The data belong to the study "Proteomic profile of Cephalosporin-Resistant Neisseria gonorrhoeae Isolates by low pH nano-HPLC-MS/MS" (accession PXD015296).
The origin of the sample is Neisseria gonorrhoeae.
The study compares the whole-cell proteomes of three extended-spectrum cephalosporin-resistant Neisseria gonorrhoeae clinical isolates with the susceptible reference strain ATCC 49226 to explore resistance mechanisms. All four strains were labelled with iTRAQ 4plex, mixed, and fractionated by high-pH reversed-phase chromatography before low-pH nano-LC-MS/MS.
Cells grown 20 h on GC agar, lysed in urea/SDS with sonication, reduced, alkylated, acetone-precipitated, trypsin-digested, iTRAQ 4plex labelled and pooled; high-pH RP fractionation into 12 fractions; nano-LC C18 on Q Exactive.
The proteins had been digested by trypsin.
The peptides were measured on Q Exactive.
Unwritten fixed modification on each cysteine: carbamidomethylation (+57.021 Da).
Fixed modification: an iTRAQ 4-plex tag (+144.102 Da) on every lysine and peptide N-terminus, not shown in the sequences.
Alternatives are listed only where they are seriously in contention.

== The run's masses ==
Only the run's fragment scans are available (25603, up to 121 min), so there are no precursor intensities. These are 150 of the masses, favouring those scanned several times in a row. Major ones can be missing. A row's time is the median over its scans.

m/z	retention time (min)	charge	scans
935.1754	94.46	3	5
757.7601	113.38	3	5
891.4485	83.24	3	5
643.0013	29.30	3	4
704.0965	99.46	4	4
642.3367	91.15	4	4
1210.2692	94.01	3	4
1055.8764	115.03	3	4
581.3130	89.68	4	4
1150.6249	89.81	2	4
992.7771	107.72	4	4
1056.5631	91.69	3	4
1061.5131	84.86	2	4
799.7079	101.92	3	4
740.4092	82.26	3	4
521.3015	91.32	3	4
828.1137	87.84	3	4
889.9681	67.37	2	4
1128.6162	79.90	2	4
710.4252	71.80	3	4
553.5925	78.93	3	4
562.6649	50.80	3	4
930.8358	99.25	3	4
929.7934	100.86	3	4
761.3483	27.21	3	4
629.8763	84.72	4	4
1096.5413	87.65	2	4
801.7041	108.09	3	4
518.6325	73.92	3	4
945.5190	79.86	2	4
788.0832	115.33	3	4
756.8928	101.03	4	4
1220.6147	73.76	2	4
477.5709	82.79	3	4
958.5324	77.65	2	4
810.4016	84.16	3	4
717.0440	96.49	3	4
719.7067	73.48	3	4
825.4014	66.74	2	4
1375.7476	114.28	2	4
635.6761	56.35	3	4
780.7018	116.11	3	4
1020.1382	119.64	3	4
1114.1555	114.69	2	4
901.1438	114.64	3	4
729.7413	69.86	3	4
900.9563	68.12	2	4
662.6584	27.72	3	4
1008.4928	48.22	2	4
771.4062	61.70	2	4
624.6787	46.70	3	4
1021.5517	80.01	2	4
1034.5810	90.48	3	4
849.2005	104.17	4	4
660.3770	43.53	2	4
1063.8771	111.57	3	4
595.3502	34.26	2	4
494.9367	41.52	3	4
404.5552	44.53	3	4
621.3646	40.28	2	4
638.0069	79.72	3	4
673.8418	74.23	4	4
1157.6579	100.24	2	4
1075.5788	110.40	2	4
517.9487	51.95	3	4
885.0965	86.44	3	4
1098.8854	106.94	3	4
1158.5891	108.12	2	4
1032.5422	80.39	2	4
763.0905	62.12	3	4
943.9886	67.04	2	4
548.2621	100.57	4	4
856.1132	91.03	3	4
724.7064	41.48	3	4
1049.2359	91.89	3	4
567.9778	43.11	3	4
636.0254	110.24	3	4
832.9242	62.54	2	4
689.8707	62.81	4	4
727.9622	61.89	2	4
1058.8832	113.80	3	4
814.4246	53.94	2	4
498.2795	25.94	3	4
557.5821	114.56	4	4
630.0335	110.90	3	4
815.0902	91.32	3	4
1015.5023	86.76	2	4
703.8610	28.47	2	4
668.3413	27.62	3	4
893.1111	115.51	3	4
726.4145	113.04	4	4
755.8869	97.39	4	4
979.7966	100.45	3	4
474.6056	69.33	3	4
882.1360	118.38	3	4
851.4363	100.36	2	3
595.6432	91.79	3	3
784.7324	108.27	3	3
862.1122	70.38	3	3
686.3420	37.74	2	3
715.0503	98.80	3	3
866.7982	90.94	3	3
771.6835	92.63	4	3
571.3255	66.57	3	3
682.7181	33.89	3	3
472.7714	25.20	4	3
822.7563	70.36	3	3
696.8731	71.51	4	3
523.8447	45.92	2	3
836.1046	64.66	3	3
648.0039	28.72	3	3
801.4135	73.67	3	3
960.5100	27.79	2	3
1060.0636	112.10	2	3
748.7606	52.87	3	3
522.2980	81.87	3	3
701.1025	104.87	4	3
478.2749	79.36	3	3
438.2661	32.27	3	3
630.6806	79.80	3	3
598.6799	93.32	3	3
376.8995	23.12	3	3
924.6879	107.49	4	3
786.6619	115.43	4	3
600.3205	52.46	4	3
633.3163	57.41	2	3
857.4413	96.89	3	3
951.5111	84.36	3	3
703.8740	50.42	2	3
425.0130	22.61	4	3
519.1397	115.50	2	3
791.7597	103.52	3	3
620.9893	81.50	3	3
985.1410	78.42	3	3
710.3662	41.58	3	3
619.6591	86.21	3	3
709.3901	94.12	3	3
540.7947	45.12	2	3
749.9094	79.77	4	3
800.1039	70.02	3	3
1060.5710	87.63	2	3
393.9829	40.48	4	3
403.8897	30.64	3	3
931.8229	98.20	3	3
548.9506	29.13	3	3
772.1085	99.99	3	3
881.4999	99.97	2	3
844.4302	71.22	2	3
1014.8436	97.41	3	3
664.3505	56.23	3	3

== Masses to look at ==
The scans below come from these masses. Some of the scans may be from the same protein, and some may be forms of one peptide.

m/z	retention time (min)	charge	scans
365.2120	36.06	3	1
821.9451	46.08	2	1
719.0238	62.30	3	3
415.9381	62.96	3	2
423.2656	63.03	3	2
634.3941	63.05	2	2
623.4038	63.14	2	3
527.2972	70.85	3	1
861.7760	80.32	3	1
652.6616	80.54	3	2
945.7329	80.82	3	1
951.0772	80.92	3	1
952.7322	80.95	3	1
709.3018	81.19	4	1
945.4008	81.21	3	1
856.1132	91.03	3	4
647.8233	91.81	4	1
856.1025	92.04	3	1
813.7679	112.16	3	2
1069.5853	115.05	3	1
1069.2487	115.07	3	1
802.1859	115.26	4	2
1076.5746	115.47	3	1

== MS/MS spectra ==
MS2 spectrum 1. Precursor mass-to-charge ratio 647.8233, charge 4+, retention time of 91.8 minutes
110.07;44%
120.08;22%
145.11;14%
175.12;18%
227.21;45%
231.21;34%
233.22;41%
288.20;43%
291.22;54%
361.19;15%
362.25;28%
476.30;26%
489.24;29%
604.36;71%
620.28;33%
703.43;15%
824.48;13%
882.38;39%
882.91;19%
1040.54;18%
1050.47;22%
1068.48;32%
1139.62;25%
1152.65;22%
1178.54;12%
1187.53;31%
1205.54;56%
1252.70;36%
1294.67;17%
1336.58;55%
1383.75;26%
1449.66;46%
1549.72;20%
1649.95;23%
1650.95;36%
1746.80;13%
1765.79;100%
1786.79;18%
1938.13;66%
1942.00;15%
Potential peptides: {"TDAGMFDVSHMLVTDVVGANAK with a sodium ion in place of a proton (+21.982 Da) (unlocalised)": 0.90}
Annotated peaks: imm(H) at 110.07, imm(F) at 120.08, intact tag at 145.11, y(1) at 291.22, b(2) at 361.19, y(2) at 362.25, y(3) at 476.30, b(4) at 489.24, y(5) at 604.36, b(5) at 620.28, y(6) at 703.43, b(7) at 882.38, y(9) at 1040.54, b(9)-H2O at 1050.47, b(9) at 1068.48, y(10) at 1139.62, b(10)-H2O at 1187.53, b(10) at 1205.54, y(11) at 1252.70, b(11) at 1336.58, y(12) at 1383.75, b(12) at 1449.66, b(15) at 1786.79

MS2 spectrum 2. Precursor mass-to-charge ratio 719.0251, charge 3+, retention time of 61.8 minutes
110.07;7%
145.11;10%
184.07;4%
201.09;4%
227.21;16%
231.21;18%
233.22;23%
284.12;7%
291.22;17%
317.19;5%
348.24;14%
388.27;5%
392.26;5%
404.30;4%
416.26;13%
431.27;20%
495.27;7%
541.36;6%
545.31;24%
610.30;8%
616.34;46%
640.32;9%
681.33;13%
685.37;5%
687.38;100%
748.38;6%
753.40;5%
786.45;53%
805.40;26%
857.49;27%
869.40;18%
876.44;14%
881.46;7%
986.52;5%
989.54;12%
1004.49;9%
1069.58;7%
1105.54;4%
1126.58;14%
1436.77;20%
Potential peptides: {"TAVEAAVAETGAAGMADM[Oxidation]GK": 0.99}
Annotated peaks: intact tag at 145.11, internal EA at 201.09, y(1) at 291.22, b(2) at 317.19, y(2) at 348.24, a(3) at 388.27, b(3) at 416.26, y(3)-CH4SO at 431.27, y(3) at 495.27, b(4) at 545.31, y(4) at 610.30, b(5) at 616.34, y(5) at 681.33, b(6) at 687.38, y(6)-CH4SO at 748.38, b(7) at 786.45, y(7)-CH4SO at 805.40, b(8) at 857.49, y(7) at 869.40, y(8)-CH4SO at 876.44, b(9) at 986.52, y(10)-CH4SO at 1004.49, b(10)-H2O at 1069.58, y(11)-CH4SO at 1105.54, b(11)-H2O at 1126.58

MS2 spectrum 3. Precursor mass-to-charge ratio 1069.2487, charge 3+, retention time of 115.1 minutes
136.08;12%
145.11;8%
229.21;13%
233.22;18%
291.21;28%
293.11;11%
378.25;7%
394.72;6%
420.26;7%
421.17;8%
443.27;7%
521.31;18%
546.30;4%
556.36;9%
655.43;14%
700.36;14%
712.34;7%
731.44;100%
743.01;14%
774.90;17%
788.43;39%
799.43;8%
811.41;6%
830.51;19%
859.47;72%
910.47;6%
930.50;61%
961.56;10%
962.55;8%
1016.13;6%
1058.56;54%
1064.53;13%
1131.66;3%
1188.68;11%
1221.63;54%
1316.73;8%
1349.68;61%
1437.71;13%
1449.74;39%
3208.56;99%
Potential peptides: {"TATQELAAQYEVVLVEGAGGLMVPLTEK": 0.99}
Annotated peaks: imm(Y) at 136.08, intact tag at 145.11, y(1) at 291.21, internal YE at 293.11, y(2) at 420.26, internal QYE at 421.17, y(3) at 521.31, b(4) at 546.30, y(5) at 731.44, b(6) at 788.43, y(6) at 830.51, b(7) at 859.47, b(8) at 930.50, y(7) at 961.56, b(9) at 1058.56, y(9) at 1131.66, y(10) at 1188.68, b(10) at 1221.63, y(12) at 1316.73, b(12) at 1449.74

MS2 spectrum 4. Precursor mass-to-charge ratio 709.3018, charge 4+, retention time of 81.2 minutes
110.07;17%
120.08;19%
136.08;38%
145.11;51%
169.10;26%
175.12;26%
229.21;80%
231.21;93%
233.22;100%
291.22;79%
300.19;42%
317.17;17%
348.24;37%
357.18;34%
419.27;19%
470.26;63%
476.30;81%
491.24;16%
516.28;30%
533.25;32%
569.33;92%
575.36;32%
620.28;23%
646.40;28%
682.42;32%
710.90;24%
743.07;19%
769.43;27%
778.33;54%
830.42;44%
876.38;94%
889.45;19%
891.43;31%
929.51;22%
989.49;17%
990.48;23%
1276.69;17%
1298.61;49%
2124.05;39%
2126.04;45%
Potential peptides: {"MEAGMNLYGNDMDDDTSPLEAGMGR": 0.90}
Annotated peaks: imm(Y) at 136.08, intact tag at 145.11, y(1) at 175.12, y(5) at 491.24, b(4) at 533.25, y(6) at 620.28, b(6) at 778.33, y(8) at 830.42, b(7) at 891.43

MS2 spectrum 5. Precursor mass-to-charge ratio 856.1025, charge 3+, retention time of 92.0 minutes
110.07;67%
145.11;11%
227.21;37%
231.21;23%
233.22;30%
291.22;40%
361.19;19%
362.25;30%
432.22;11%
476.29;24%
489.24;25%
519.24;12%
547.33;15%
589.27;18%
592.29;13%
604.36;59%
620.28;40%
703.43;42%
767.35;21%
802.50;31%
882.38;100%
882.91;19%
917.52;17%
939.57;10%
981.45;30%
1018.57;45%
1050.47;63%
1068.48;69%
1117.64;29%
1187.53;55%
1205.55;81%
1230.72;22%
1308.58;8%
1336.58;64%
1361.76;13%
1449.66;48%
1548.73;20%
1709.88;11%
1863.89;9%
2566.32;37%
Against scan 1, the neutral mass is about 21.98 Da lighter. The peaks in common include that scan's b(9), b(10), b(11), b(12), y(1), y(2), y(3) and y(5). Moved by the same mass: scan 1's y(9) to 1018.57, y(10) to 1117.64, y(11) to 1230.72, y(12) to 1361.76.
Potential peptides: {"TDAGMFDVSHMLVTDVVGANAK": 0.99}
Annotated peaks: imm(H) at 110.07, intact tag at 145.11, y(1) at 291.22, b(2) at 361.19, y(2) at 362.25, b(3) at 432.22, y(3) at 476.29, b(4) at 489.24, y(4) at 547.33, a(5) at 592.29, y(5) at 604.36, b(5) at 620.28, b(6) at 767.35, y(7) at 802.50, b(7) at 882.38, b(15)++ at 882.91, y(8) at 917.52, b(8) at 981.45, y(9) at 1018.57, b(9)-H2O at 1050.47, b(9) at 1068.48, y(10) at 1117.64, b(10)-H2O at 1187.53, b(10) at 1205.55, y(11) at 1230.72, a(11) at 1308.58, b(11) at 1336.58, y(12) at 1361.76, b(12) at 1449.66, b(13) at 1548.73, b(16) at 1863.89

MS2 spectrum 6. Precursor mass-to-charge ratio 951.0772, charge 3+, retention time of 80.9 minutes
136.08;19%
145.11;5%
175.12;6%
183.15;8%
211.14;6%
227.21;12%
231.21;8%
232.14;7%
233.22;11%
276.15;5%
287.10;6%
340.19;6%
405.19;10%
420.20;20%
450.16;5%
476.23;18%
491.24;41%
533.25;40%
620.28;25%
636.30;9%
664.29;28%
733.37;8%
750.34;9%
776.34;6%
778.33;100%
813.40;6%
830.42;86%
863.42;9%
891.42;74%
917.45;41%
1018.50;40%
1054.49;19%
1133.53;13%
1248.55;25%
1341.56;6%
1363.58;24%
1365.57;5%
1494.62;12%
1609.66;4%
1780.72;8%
Potential peptides: {"MEAGMNLYGNDM[Oxidation]DDDTSPLEAGMGR with an M+1 precursor": 0.60, "MEAGMNLYGN[Deamidated]DM[Oxidation]DDDTSPLEAGMGR": 0.30}
The extra dalton could be deamidation or an isotope peak.
Annotated peaks for the leading candidate: imm(Y) at 136.08, intact tag at 145.11, y(1) at 175.12, internal PL-CO at 183.15, internal PL at 211.14, y(2) at 232.14, b(1) at 276.15, internal GND at 287.10, internal PLE at 340.19, b(2) at 405.19, y(4) at 420.20, internal YGND at 450.16, b(3) at 476.23, y(5) at 491.24, b(4) at 533.25, y(6) at 620.28, a(5) at 636.30, b(5) at 664.29, a(6) at 750.34, b(6) at 778.33, y(8)-NH3 at 813.40, y(8) at 830.42, a(7) at 863.42, b(7) at 891.42, y(9) at 917.45, y(10) at 1018.50, b(8) at 1054.49, y(11) at 1133.53, y(12) at 1248.55, y(13) at 1363.58

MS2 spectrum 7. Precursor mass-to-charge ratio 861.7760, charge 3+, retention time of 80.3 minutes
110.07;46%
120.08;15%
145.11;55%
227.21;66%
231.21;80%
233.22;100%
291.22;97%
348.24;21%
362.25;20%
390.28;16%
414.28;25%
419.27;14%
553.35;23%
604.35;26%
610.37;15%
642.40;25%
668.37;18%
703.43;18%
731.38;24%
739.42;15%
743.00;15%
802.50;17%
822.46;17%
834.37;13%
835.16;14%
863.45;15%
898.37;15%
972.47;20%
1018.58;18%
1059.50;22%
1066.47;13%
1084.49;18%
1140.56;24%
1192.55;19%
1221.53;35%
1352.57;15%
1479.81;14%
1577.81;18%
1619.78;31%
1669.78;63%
Potential peptides: {"TDAGM[Oxidation]FDVSHMLVTDVVGANAK with an M+1 precursor": 0.90}
Annotated peaks: imm(H) at 110.07, imm(F) at 120.08, intact tag at 145.11, y(1) at 291.22, y(2) at 362.25, y(5) at 604.35, y(6) at 703.43, y(7) at 802.50, b(7) at 898.37, y(9) at 1018.58, b(9)-H2O at 1066.47, b(9) at 1084.49, b(10) at 1221.53, b(11) at 1352.57

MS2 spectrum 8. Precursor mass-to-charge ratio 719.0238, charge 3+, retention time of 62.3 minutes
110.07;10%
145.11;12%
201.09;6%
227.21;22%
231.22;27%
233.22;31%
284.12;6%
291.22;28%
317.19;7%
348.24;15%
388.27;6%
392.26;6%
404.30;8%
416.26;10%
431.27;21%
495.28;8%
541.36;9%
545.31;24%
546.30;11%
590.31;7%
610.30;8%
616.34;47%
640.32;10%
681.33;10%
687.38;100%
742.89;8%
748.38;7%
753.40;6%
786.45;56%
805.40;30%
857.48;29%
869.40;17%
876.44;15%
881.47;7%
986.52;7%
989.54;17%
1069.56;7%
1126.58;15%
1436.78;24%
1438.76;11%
The same precursor as scan 2. The peaks in common include scan 2's b(8), b(9), y(1), y(2), y(3), y(4), y(5) and y(7).
Potential peptides: {"TAVEAAVAETGAAGMADM[Oxidation]GK": 0.99}
Annotated peaks: intact tag at 145.11, internal EA at 201.09, y(1) at 291.22, b(2) at 317.19, y(2) at 348.24, a(3) at 388.27, b(3) at 416.26, y(3)-CH4SO at 431.27, y(3) at 495.28, b(4) at 545.31, y(4)-CH4SO at 546.30, y(4) at 610.30, b(5) at 616.34, y(5) at 681.33, b(6) at 687.38, y(6)-CH4SO at 748.38, b(7) at 786.45, y(7)-CH4SO at 805.40, b(8) at 857.48, y(7) at 869.40, y(8)-CH4SO at 876.44, b(9) at 986.52, b(10)-H2O at 1069.56, b(11)-H2O at 1126.58

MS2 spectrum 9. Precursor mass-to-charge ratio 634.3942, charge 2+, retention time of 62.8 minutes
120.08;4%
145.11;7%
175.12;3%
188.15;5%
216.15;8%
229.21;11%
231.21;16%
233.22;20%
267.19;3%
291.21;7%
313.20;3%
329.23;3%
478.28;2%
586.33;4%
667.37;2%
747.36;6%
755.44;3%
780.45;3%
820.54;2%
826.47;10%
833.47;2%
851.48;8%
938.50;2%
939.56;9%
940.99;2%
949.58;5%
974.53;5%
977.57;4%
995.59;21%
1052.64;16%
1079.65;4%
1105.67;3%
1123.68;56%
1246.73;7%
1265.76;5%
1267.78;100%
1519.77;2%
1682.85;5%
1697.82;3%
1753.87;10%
Potential peptides: {"AILATIVEK plus a sodium ion in place of a proton (+21.982 Da), site not determined": 0.90}
Annotated peaks: intact tag at 145.11, a(1) at 188.15, b(1) at 216.15, y(1) at 291.21, b(2) at 329.23, y(5) at 755.44, y(6) at 826.47, y(7) at 939.56, a(8) at 949.58, b(8) at 977.57, y(8) at 1052.64, precursor at 1267.78

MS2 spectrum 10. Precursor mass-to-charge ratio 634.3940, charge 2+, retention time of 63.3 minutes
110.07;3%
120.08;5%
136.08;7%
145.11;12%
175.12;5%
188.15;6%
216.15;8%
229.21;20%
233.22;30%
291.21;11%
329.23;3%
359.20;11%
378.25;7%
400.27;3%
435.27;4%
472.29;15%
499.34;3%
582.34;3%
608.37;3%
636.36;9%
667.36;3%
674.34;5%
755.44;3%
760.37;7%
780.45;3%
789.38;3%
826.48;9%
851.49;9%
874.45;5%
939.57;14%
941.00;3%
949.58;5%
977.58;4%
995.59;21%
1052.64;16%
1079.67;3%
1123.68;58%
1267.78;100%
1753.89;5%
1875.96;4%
Same precursor as scan 9. The peaks in common include scan 9's b(1), b(2), b(8), y(1), y(5), y(6), y(7) and y(8).
Potential peptides: {"AILATIVEK, carrying a sodium ion in place of a proton (+21.982 Da) at an undetermined site": 0.90}
Annotated peaks: intact tag at 145.11, a(1) at 188.15, b(1) at 216.15, y(1) at 291.21, b(2) at 329.23, y(5) at 755.44, y(6) at 826.48, y(7) at 939.57, a(8) at 949.58, b(8) at 977.58, y(8) at 1052.64, precursor at 1267.78

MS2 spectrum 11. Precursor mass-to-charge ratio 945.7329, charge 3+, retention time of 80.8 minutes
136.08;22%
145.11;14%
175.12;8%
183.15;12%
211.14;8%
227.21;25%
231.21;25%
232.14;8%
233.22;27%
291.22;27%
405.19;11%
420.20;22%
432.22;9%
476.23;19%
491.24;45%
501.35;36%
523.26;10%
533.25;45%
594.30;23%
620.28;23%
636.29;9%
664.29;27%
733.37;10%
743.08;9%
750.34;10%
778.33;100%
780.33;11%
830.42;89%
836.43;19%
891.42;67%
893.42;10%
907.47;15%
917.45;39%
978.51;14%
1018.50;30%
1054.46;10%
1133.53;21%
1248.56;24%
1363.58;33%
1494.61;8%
Potential peptides: {"MEAGMNLYGNDMDDDTSPLEAGMGR with an M+1 precursor": 0.95, "MEAGMNLYGN[Deamidated]DMDDDTSPLEAGMGR": 0.05}
The extra dalton could be deamidation or an isotope peak.
Annotated peaks for the leading candidate: imm(Y) at 136.08, intact tag at 145.11, y(1) at 175.12, internal PL-CO at 183.15, internal PL at 211.14, y(2) at 232.14, b(2) at 405.19, y(4) at 420.20, b(3) at 476.23, y(5) at 491.24, b(4) at 533.25, y(6) at 620.28, a(5) at 636.29, b(5) at 664.29, y(7) at 733.37, a(6) at 750.34, b(6) at 778.33, y(8) at 830.42, b(7) at 891.42, y(9) at 917.45, y(10) at 1018.50, y(11) at 1133.53, y(12) at 1248.56, y(13) at 1363.58, y(14) at 1494.61

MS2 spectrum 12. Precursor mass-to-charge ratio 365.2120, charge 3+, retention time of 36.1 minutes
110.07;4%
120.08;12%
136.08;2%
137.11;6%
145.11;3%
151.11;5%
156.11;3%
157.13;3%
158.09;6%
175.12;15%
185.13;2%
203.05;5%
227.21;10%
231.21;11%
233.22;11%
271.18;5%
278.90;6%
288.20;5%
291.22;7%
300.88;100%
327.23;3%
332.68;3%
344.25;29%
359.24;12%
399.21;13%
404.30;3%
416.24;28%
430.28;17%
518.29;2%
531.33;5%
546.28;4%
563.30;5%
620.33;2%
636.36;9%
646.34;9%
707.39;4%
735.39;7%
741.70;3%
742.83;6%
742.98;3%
Potential peptides: {"RDFTAALR": 0.99}
Annotated peaks: imm(F) at 120.08, intact tag at 145.11, b(1)++ at 151.11, y(1)-NH3 at 158.09, y(1) at 175.12, y(2)-NH3 at 271.18, y(2) at 288.20, b(4)++ at 332.68, y(3) at 359.24, b(2)-NH3 at 399.21, b(2) at 416.24, y(4) at 430.28, y(5) at 531.33, b(3)-NH3 at 546.28, b(3) at 563.30, b(4)-H2O at 646.34, a(5) at 707.39, b(5) at 735.39

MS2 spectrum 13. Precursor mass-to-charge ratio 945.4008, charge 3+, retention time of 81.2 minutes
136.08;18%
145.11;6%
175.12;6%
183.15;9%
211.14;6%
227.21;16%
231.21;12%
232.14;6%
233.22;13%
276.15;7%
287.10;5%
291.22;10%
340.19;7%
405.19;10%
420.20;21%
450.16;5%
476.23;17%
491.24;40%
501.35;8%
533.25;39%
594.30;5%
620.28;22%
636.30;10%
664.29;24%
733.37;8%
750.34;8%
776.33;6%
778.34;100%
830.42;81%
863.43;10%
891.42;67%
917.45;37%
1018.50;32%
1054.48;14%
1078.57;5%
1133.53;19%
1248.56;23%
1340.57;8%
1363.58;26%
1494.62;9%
Same neutral mass as scan 4, in a different charge state and at about the same time. The peaks in common include that scan's b(4), b(6), b(7), y(1), y(5), y(6) and y(8).
Potential peptides: {"MEAGMNLYGNDMDDDTSPLEAGMGR": 0.99}
Annotated peaks: imm(Y) at 136.08, intact tag at 145.11, y(1) at 175.12, internal PL-CO at 183.15, internal PL at 211.14, y(2) at 232.14, b(1) at 276.15, internal GND at 287.10, internal PLE at 340.19, b(2) at 405.19, y(4) at 420.20, internal YGND at 450.16, b(3) at 476.23, y(5) at 491.24, b(4) at 533.25, y(6) at 620.28, a(5) at 636.30, b(5) at 664.29, y(7) at 733.37, a(6) at 750.34, b(6) at 778.34, y(8) at 830.42, a(7) at 863.43, b(7) at 891.42, y(9) at 917.45, y(10) at 1018.50, b(8) at 1054.48, y(11) at 1133.53, y(12) at 1248.56, b(11) at 1340.57, y(13) at 1363.58, y(14) at 1494.62

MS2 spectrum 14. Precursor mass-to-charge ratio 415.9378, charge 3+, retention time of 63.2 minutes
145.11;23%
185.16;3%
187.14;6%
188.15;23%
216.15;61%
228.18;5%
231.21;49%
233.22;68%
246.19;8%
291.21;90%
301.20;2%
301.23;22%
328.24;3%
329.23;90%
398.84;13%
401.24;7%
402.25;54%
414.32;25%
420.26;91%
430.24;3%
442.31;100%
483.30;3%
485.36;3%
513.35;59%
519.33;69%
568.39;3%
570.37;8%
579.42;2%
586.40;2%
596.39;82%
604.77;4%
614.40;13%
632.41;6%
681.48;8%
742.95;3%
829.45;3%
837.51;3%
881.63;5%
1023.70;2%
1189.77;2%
Compared with scan 10, the neutral mass is about 21.98 Da lighter. Recurring here: that scan's b(1), b(2) and y(1).
Potential peptides: {"AILATIVEK": 0.99}
Annotated peaks: intact tag at 145.11, a(1) at 188.15, b(1) at 216.15, y(1) at 291.21, a(2) at 301.23, b(2) at 329.23, y(2)-H2O at 402.25, a(3) at 414.32, y(2) at 420.26, b(3) at 442.31, a(4) at 485.36, b(4) at 513.35, y(3) at 519.33, a(5) at 586.40, b(5)-H2O at 596.39, b(5) at 614.40, y(4) at 632.41

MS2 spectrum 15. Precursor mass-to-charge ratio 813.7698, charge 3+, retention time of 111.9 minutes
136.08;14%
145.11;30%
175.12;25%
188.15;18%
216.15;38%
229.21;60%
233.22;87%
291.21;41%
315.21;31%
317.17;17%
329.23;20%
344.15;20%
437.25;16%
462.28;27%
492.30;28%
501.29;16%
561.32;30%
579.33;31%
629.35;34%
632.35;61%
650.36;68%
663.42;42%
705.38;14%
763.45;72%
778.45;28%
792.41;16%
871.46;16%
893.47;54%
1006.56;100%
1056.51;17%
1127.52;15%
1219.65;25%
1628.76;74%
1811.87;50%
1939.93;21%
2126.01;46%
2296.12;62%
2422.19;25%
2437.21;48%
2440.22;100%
Potential peptides: {"ALYSALLNDN[Deamidated]GGVIDDLIVYR": 0.70, "ALYSALLN[Deamidated]DNGGVIDDLIVYR": 0.15, "ALYSALLNDNGGVIDDLIVYR with an M+1 precursor": 0.05}
The extra dalton could be deamidation or an isotope peak.
Annotated peaks for the leading candidate: imm(Y) at 136.08, intact tag at 145.11, y(1) at 175.12, a(1) at 188.15, b(1) at 216.15, b(2) at 329.23, internal IDD at 344.15, y(3) at 437.25, b(3) at 492.30, b(4)-H2O at 561.32, b(4) at 579.33, b(5)-H2O at 632.35, b(5) at 650.36, y(5) at 663.42, b(6) at 763.45, y(6) at 778.45, y(7) at 893.47, y(8) at 1006.56, y(11) at 1219.65

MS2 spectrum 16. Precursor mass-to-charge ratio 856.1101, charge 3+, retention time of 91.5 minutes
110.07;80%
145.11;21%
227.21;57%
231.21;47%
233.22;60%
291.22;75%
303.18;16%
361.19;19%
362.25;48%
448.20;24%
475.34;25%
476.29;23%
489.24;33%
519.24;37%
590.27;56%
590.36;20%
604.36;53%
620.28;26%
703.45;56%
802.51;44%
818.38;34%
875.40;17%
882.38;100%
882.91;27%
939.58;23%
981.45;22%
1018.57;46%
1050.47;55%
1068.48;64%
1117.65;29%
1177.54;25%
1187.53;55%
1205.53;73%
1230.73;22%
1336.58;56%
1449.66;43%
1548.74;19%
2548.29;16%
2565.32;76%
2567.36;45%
Same precursor as scan 5. Shared peaks include scan 5's y(1), y(2), y(3), y(5), y(7), y(9), y(10) and y(11).
Potential peptides: {"TDAGMFDVSHMLVTDVVGANAK": 0.90}
Annotated peaks: imm(H) at 110.07, intact tag at 145.11, y(1) at 291.22, b(2) at 361.19, y(2) at 362.25, y(3) at 476.29, b(4) at 489.24, y(5) at 604.36, b(5) at 620.28, y(7) at 802.51, b(7) at 882.38, b(15)++ at 882.91, b(8) at 981.45, y(9) at 1018.57, b(9)-H2O at 1050.47, b(9) at 1068.48, y(10) at 1117.65, a(10) at 1177.54, b(10)-H2O at 1187.53, b(10) at 1205.53, y(11) at 1230.73, b(11) at 1336.58, b(12) at 1449.66, b(13) at 1548.74

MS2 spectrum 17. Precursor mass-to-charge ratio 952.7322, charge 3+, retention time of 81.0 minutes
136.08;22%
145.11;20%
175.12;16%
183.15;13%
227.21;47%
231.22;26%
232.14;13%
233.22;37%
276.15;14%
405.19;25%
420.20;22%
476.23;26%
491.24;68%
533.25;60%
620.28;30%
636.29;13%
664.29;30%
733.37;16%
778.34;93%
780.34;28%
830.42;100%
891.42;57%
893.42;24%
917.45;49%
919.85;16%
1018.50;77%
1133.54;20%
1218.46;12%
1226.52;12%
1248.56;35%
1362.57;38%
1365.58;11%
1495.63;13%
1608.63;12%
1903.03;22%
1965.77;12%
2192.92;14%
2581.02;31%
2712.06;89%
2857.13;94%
Compared with scan 13, this peptide measures about 21.99 Da heavier. The peaks in common include that scan's y(5), y(6), y(7), y(8), y(9), y(10), y(11) and y(12). Moved by the same mass: scan 13's b(11) to 1362.57.
Potential peptides: {"MEAGMNLYGNDMDDDTSPLEAGMGR with a sodium ion in place of a proton (+21.982 Da) (unlocalised)": 0.90}
Annotated peaks: imm(Y) at 136.08, intact tag at 145.11, y(1) at 175.12, y(2) at 232.14, b(1) at 276.15, b(2) at 405.19, y(4) at 420.20, b(3) at 476.23, y(5) at 491.24, b(4) at 533.25, y(6) at 620.28, a(5) at 636.29, b(5) at 664.29, y(7) at 733.37, b(6) at 778.34, y(8) at 830.42, b(7) at 891.42, y(9) at 917.45, y(10) at 1018.50, y(11) at 1133.54, y(12) at 1248.56, b(11) at 1362.57, b(13) at 1608.63, y(18) at 1965.77, y(24) at 2581.02

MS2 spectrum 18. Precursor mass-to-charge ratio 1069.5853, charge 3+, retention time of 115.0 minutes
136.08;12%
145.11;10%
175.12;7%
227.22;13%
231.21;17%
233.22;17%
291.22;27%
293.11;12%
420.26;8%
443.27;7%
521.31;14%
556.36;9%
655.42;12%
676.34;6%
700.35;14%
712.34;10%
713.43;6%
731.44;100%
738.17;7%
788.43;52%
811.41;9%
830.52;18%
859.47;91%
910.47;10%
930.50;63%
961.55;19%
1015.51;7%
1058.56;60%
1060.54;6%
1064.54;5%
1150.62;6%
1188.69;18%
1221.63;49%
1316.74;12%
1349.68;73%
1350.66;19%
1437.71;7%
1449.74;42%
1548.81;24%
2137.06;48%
Potential peptides: {"TATQELAAQYEVVLVEGAGGLMVPLTEK with an M+1 precursor": 0.99}
Annotated peaks: imm(Y) at 136.08, intact tag at 145.11, y(1) at 291.22, internal YE at 293.11, y(2) at 420.26, y(3) at 521.31, y(5)-H2O at 713.43, y(5) at 731.44, b(6) at 788.43, y(6) at 830.52, b(7) at 859.47, b(8) at 930.50, y(7) at 961.55, b(9) at 1058.56, y(10) at 1188.69, b(10) at 1221.63, y(12) at 1316.74, b(11) at 1350.66, b(12) at 1449.74, b(13) at 1548.81

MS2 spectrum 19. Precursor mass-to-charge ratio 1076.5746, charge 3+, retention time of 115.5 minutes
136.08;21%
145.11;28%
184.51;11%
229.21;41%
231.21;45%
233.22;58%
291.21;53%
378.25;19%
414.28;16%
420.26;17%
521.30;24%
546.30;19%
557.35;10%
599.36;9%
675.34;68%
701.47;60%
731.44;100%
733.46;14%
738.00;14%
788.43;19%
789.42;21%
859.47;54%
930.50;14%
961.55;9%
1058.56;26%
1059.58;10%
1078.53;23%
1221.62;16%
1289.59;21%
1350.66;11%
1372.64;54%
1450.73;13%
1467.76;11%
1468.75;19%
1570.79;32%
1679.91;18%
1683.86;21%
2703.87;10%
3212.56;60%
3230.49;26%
Compared with scan 3, this peptide measures about 21.98 Da heavier. The peaks in common include that scan's b(8), b(9), b(10), y(1), y(2), y(3), y(5) and y(7).
Potential peptides: {"TATQELAAQYEVVLVEGAGGLMVPLTEK, carrying a sodium ion in place of a proton (+21.982 Da) at an undetermined site": 0.90}
Annotated peaks: imm(Y) at 136.08, intact tag at 145.11, y(1) at 291.21, y(2) at 420.26, y(3) at 521.30, b(4) at 546.30, b(5) at 675.34, y(5) at 731.44, b(6) at 788.43, b(7) at 859.47, b(8) at 930.50, y(7) at 961.55, b(9) at 1058.56, b(10) at 1221.62, b(11) at 1372.64, b(13) at 1570.79, b(14) at 1683.86

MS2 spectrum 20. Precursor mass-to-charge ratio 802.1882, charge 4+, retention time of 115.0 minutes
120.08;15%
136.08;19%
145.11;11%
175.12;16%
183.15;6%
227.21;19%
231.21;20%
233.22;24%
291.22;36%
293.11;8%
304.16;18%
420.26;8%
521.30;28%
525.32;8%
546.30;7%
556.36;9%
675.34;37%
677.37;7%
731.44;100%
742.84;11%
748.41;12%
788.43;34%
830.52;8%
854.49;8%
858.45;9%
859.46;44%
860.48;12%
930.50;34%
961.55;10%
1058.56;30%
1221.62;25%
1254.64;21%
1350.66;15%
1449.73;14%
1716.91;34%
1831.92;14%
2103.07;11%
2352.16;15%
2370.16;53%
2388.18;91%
The same neutral mass as scan 3, at another charge and at about the same time. The peaks in common include scan 3's b(10), b(12), y(1), y(2), y(3), y(5), y(6) and y(7).
Potential peptides: {"TATQELAAQYEVVLVEGAGGLMVPLTEK": 0.99}
Annotated peaks: imm(Y) at 136.08, intact tag at 145.11, y(1) at 291.22, internal YE at 293.11, y(2) at 420.26, y(3) at 521.30, b(4) at 546.30, b(5) at 675.34, y(5) at 731.44, b(6) at 788.43, y(6) at 830.52, b(7) at 859.46, b(8) at 930.50, y(7) at 961.55, b(9) at 1058.56, b(10) at 1221.62, b(11) at 1350.66, b(12) at 1449.73

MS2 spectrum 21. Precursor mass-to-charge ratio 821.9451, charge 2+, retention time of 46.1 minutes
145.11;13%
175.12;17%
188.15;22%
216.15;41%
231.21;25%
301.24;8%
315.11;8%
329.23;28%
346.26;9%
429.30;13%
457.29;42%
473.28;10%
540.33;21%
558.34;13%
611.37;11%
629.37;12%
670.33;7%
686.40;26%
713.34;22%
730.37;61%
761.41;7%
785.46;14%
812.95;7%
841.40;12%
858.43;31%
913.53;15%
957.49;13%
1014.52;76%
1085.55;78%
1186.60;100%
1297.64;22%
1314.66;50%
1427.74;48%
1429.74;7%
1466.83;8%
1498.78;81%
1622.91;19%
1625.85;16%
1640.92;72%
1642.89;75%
Potential peptides: {"ALQTAGVQPCGLGAR": 0.99}
Annotated peaks: y(1) at 175.12, a(1) at 188.15, b(1) at 216.15, a(2) at 301.24, internal PCG at 315.11, b(2) at 329.23, a(3) at 429.30, b(3) at 457.29, y(5) at 473.28, b(4)-H2O at 540.33, b(4) at 558.34, b(5)-H2O at 611.37, b(5) at 629.37, b(6) at 686.40, y(7)-NH3 at 713.34, y(7) at 730.37, b(7) at 785.46, y(8)-NH3 at 841.40, y(8) at 858.43, b(8) at 913.53, y(9) at 957.49, y(10) at 1014.52, y(11) at 1085.55, y(12) at 1186.60, y(13)-NH3 at 1297.64, y(13) at 1314.66, y(14) at 1427.74, precursor at 1642.89

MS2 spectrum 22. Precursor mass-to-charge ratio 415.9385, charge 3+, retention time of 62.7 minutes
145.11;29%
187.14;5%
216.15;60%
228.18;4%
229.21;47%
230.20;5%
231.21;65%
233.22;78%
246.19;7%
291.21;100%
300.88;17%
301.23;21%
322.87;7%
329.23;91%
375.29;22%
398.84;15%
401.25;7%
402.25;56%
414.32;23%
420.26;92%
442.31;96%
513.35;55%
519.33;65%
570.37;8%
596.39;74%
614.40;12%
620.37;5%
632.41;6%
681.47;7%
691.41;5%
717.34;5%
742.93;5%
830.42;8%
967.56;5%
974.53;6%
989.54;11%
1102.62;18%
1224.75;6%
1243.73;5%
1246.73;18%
The same precursor as scan 14. Recurring here: scan 14's b(2), b(3), b(4), b(5), y(1), y(2), y(3) and y(4).
Potential peptides: {"AILATIVEK": 0.99}
Annotated peaks: intact tag at 145.11, b(1) at 216.15, y(1) at 291.21, a(2) at 301.23, b(2) at 329.23, y(2)-H2O at 402.25, a(3) at 414.32, y(2) at 420.26, b(3) at 442.31, b(4) at 513.35, y(3) at 519.33, b(5)-H2O at 596.39, b(5) at 614.40, y(4) at 632.41

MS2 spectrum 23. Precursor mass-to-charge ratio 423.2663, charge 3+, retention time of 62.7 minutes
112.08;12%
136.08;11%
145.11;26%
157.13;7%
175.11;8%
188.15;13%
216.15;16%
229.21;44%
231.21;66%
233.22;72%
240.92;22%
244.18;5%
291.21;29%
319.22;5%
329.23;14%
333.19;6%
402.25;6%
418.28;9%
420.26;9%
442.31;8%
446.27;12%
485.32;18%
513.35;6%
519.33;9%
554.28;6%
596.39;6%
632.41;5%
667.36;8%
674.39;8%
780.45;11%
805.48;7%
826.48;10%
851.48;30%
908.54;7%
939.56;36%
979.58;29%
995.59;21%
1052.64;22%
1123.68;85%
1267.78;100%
The same neutral mass and time as scan 9, whose b(2), y(6), y(7) and y(8) recur. So this is probably the same peptide, although on its own this scan gives no match.
Potential peptides: unidentified

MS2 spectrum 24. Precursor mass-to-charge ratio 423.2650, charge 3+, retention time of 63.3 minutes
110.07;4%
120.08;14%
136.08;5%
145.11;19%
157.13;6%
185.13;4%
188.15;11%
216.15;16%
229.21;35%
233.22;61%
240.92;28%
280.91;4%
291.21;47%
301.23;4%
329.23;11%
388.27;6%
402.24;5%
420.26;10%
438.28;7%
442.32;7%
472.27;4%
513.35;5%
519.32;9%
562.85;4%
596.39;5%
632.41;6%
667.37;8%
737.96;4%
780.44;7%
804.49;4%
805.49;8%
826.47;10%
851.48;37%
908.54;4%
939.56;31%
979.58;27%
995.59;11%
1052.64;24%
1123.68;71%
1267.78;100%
The same neutral mass and time as scan 9, whose b(2), y(6), y(7) and y(8) are here too. So this is probably the same peptide, though this scan can't settle it alone.
Potential peptides: none found

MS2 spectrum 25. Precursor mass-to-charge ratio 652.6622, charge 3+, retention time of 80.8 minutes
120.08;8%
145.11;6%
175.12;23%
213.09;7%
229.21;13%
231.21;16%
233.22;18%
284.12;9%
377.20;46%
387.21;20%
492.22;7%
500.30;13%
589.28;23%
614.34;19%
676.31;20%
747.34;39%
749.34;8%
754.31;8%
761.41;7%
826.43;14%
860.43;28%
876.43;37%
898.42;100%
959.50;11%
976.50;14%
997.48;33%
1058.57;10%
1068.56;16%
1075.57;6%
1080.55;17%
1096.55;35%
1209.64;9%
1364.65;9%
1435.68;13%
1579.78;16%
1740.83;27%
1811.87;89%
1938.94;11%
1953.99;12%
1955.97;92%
Potential peptides: none found

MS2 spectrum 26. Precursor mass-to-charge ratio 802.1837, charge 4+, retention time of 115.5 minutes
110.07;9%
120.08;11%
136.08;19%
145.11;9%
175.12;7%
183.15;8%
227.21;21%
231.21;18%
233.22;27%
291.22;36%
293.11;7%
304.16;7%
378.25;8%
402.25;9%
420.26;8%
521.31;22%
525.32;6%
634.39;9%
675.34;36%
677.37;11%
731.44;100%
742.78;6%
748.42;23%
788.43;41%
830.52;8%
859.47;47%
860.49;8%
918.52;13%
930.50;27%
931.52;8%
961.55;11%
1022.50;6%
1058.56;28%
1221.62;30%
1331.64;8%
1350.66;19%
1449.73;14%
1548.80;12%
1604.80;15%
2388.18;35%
The same precursor as scan 20. Recurring here: that scan's b(11), b(12), y(1), y(2), y(3), y(5), y(6) and y(7).
Potential peptides: {"TATQELAAQYEVVLVEGAGGLMVPLTEK": 0.99}
Annotated peaks: imm(Y) at 136.08, intact tag at 145.11, y(1) at 291.22, internal YE at 293.11, y(2)-H2O at 402.25, y(2) at 420.26, y(3) at 521.31, y(4) at 634.39, b(5) at 675.34, y(5) at 731.44, b(6) at 788.43, y(6) at 830.52, b(7) at 859.47, b(8) at 930.50, y(7) at 961.55, b(9) at 1058.56, b(10) at 1221.62, b(11) at 1350.66, b(12) at 1449.73, b(13) at 1548.80

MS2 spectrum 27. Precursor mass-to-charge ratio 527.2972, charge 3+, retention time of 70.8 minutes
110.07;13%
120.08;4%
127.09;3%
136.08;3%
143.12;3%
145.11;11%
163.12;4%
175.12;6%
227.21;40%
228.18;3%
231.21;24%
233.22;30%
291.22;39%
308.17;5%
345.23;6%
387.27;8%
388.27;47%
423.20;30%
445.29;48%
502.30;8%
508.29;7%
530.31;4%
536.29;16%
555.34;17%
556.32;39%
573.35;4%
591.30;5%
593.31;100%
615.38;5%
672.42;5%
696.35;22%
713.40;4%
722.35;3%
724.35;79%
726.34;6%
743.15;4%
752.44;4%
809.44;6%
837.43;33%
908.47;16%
Potential peptides: {"YDLGMLAVQGPK": 0.99}
Annotated peaks: imm(Y) at 136.08, intact tag at 145.11, y(1) at 291.22, b(1) at 308.17, y(2) at 388.27, b(2) at 423.20, y(3) at 445.29, a(3) at 508.29, b(3) at 536.29, y(4)-H2O at 555.34, y(4)-NH3 at 556.32, y(4) at 573.35, b(4) at 593.31, y(5) at 672.42, a(5) at 696.35, b(5) at 724.35, a(6) at 809.44, b(6) at 837.43, b(7) at 908.47
Probable co-eluting peptide: SLPVDGLHIDLVR (3+, m/z 526.64): y(1) at 175.12, b(2) at 345.23, y(3) at 387.27, y(4) at 502.30, y(5) at 615.38, b(6) at 713.40, y(6) at 752.44

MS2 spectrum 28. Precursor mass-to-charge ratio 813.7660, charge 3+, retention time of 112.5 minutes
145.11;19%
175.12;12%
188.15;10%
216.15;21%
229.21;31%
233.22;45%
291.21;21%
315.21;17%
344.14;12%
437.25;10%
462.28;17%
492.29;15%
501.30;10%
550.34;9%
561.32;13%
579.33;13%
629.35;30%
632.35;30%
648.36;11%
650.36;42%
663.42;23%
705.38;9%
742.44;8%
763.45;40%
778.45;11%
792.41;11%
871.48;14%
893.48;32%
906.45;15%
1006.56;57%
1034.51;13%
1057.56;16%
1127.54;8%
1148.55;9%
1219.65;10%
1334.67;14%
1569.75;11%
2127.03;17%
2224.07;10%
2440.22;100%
Potential peptides: {"ALYSALLNDN[Deamidated]GGVIDDLIVYR": 0.75, "ALYSALLN[Deamidated]DNGGVIDDLIVYR": 0.10}
Annotated peaks for the leading candidate: intact tag at 145.11, y(1) at 175.12, a(1) at 188.15, b(1) at 216.15, internal IDD at 344.14, y(3) at 437.25, b(3) at 492.29, y(4) at 550.34, b(4)-H2O at 561.32, b(4) at 579.33, b(5)-H2O at 632.35, b(5) at 650.36, y(5) at 663.42, b(6) at 763.45, y(6) at 778.45, y(7) at 893.48, y(8) at 1006.56, b(12) at 1334.67

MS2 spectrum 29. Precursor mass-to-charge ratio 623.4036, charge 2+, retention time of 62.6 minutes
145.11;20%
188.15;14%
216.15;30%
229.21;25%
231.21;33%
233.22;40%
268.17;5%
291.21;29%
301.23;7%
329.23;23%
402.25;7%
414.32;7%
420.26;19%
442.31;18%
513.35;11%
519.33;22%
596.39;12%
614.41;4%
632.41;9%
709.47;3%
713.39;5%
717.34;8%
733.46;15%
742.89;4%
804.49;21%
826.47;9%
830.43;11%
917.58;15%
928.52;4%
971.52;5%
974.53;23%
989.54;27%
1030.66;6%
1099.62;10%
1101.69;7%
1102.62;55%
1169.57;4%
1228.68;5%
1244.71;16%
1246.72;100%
Same neutral mass as scan 22, at another charge and at about the same time. Recurring here: that scan's b(1), b(2), b(3), b(4), y(1), y(2), y(3) and y(4).
Potential peptides: {"AILATIVEK": 0.99}
Annotated peaks: intact tag at 145.11, a(1) at 188.15, b(1) at 216.15, y(1) at 291.21, a(2) at 301.23, b(2) at 329.23, y(2)-H2O at 402.25, a(3) at 414.32, y(2) at 420.26, b(3) at 442.31, b(4) at 513.35, y(3) at 519.33, b(5)-H2O at 596.39, y(4) at 632.41, b(6)-H2O at 709.47, y(5) at 733.46, y(6) at 804.49, y(7) at 917.58, y(8) at 1030.66

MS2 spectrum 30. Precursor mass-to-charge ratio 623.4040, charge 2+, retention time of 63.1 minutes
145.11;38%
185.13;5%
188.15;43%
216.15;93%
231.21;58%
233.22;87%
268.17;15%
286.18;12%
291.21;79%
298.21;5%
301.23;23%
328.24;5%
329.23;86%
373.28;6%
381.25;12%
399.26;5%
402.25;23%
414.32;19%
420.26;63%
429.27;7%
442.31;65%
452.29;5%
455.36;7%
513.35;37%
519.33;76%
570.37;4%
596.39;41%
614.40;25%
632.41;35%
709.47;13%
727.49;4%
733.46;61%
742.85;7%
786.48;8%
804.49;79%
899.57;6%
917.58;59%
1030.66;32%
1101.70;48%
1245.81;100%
The same neutral mass as scan 22, at another charge and at about the same time. Shared peaks include that scan's b(2), b(3), b(4), b(5), y(1), y(2), y(3) and y(4).
Potential peptides: {"AILATIVEK": 0.99}
Annotated peaks: intact tag at 145.11, internal LA at 185.13, a(1) at 188.15, b(1) at 216.15, internal LAT-H2O at 268.17, internal LAT at 286.18, y(1) at 291.21, internal ILA at 298.21, a(2) at 301.23, b(2) at 329.23, internal ILAT at 399.26, y(2)-H2O at 402.25, a(3) at 414.32, y(2) at 420.26, b(3) at 442.31, b(4) at 513.35, y(3) at 519.33, b(5)-H2O at 596.39, b(5) at 614.40, y(4) at 632.41, b(6)-H2O at 709.47, b(6) at 727.49, y(5) at 733.46, y(6)-H2O at 786.48, y(6) at 804.49, y(7)-H2O at 899.57, y(7) at 917.58, y(8) at 1030.66, precursor at 1245.81

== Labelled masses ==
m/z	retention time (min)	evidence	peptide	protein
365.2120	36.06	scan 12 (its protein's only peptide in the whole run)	RDFTAALR	xerC (rests on one peptide)
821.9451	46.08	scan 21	ALQTAGVQPCGLGAR	gcvT
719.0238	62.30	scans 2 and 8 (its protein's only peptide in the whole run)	TAVEAAVAETGAAGMADM[Oxidation]GK	yqeY (rests on one peptide)
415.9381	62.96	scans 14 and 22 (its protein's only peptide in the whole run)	AILATIVEK	TraM (D5K9J3) (rests on one peptide)
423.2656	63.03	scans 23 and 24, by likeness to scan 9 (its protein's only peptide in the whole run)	AILATIVEK with a sodium ion in place of a proton (+21.982 Da); the site is not settled	TraM (D5K9J3) (rests on one peptide)
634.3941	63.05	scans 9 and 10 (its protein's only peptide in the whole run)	AILATIVEK and a sodium ion in place of a proton (+21.982 Da), position not fixed by the fragments	TraM (D5K9J3) (rests on one peptide)
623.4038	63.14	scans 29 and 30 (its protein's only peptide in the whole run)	AILATIVEK	TraM (D5K9J3) (rests on one peptide)
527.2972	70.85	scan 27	YDLGMLAVQGPK	gcvT
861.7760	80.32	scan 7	TDAGM[Oxidation]FDVSHMLVTDVVGANAK with an M+1 precursor	gcvT
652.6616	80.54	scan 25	unlabelled	-
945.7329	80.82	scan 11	MEAGMNLYGNDMDDDTSPLEAGMGR with an M+1 precursor	gcvT
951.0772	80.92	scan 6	MEAGMNLYGNDM[Oxidation]DDDTSPLEAGMGR with an M+1 precursor (uncertain)	gcvT
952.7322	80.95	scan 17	MEAGMNLYGNDMDDDTSPLEAGMGR with a sodium ion in place of a proton (+21.982 Da); the site is not settled	gcvT
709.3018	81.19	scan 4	MEAGMNLYGNDMDDDTSPLEAGMGR	gcvT
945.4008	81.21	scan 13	MEAGMNLYGNDMDDDTSPLEAGMGR	gcvT
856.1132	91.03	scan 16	TDAGMFDVSHMLVTDVVGANAK	gcvT
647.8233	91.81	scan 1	TDAGMFDVSHMLVTDVVGANAK plus a sodium ion in place of a proton (+21.982 Da), site not determined	gcvT
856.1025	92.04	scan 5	TDAGMFDVSHMLVTDVVGANAK	gcvT
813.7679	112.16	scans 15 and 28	ALYSALLNDN[Deamidated]GGVIDDLIVYR (uncertain)	gcvT
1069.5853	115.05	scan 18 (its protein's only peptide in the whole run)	TATQELAAQYEVVLVEGAGGLMVPLTEK with an M+1 precursor	bioD (rests on one peptide)
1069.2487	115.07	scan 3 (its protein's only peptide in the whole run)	TATQELAAQYEVVLVEGAGGLMVPLTEK	bioD (rests on one peptide)
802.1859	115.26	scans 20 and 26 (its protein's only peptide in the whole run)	TATQELAAQYEVVLVEGAGGLMVPLTEK	bioD (rests on one peptide)
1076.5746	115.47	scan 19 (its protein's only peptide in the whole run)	TATQELAAQYEVVLVEGAGGLMVPLTEK with a sodium ion in place of a proton (+21.982 Da); the site is not settled	bioD (rests on one peptide)

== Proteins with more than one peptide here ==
- Scans 1, 4, 5, 6, 7, 11, 13, 15, 16, 17, 21, 27 and 28: 5 peptides of Aminomethyltransferase (gcvT, A0AB38HKG6). These scans cover residues 44-65, 85-105, 144-155, 214-228 and 233-257 of its 366 residues.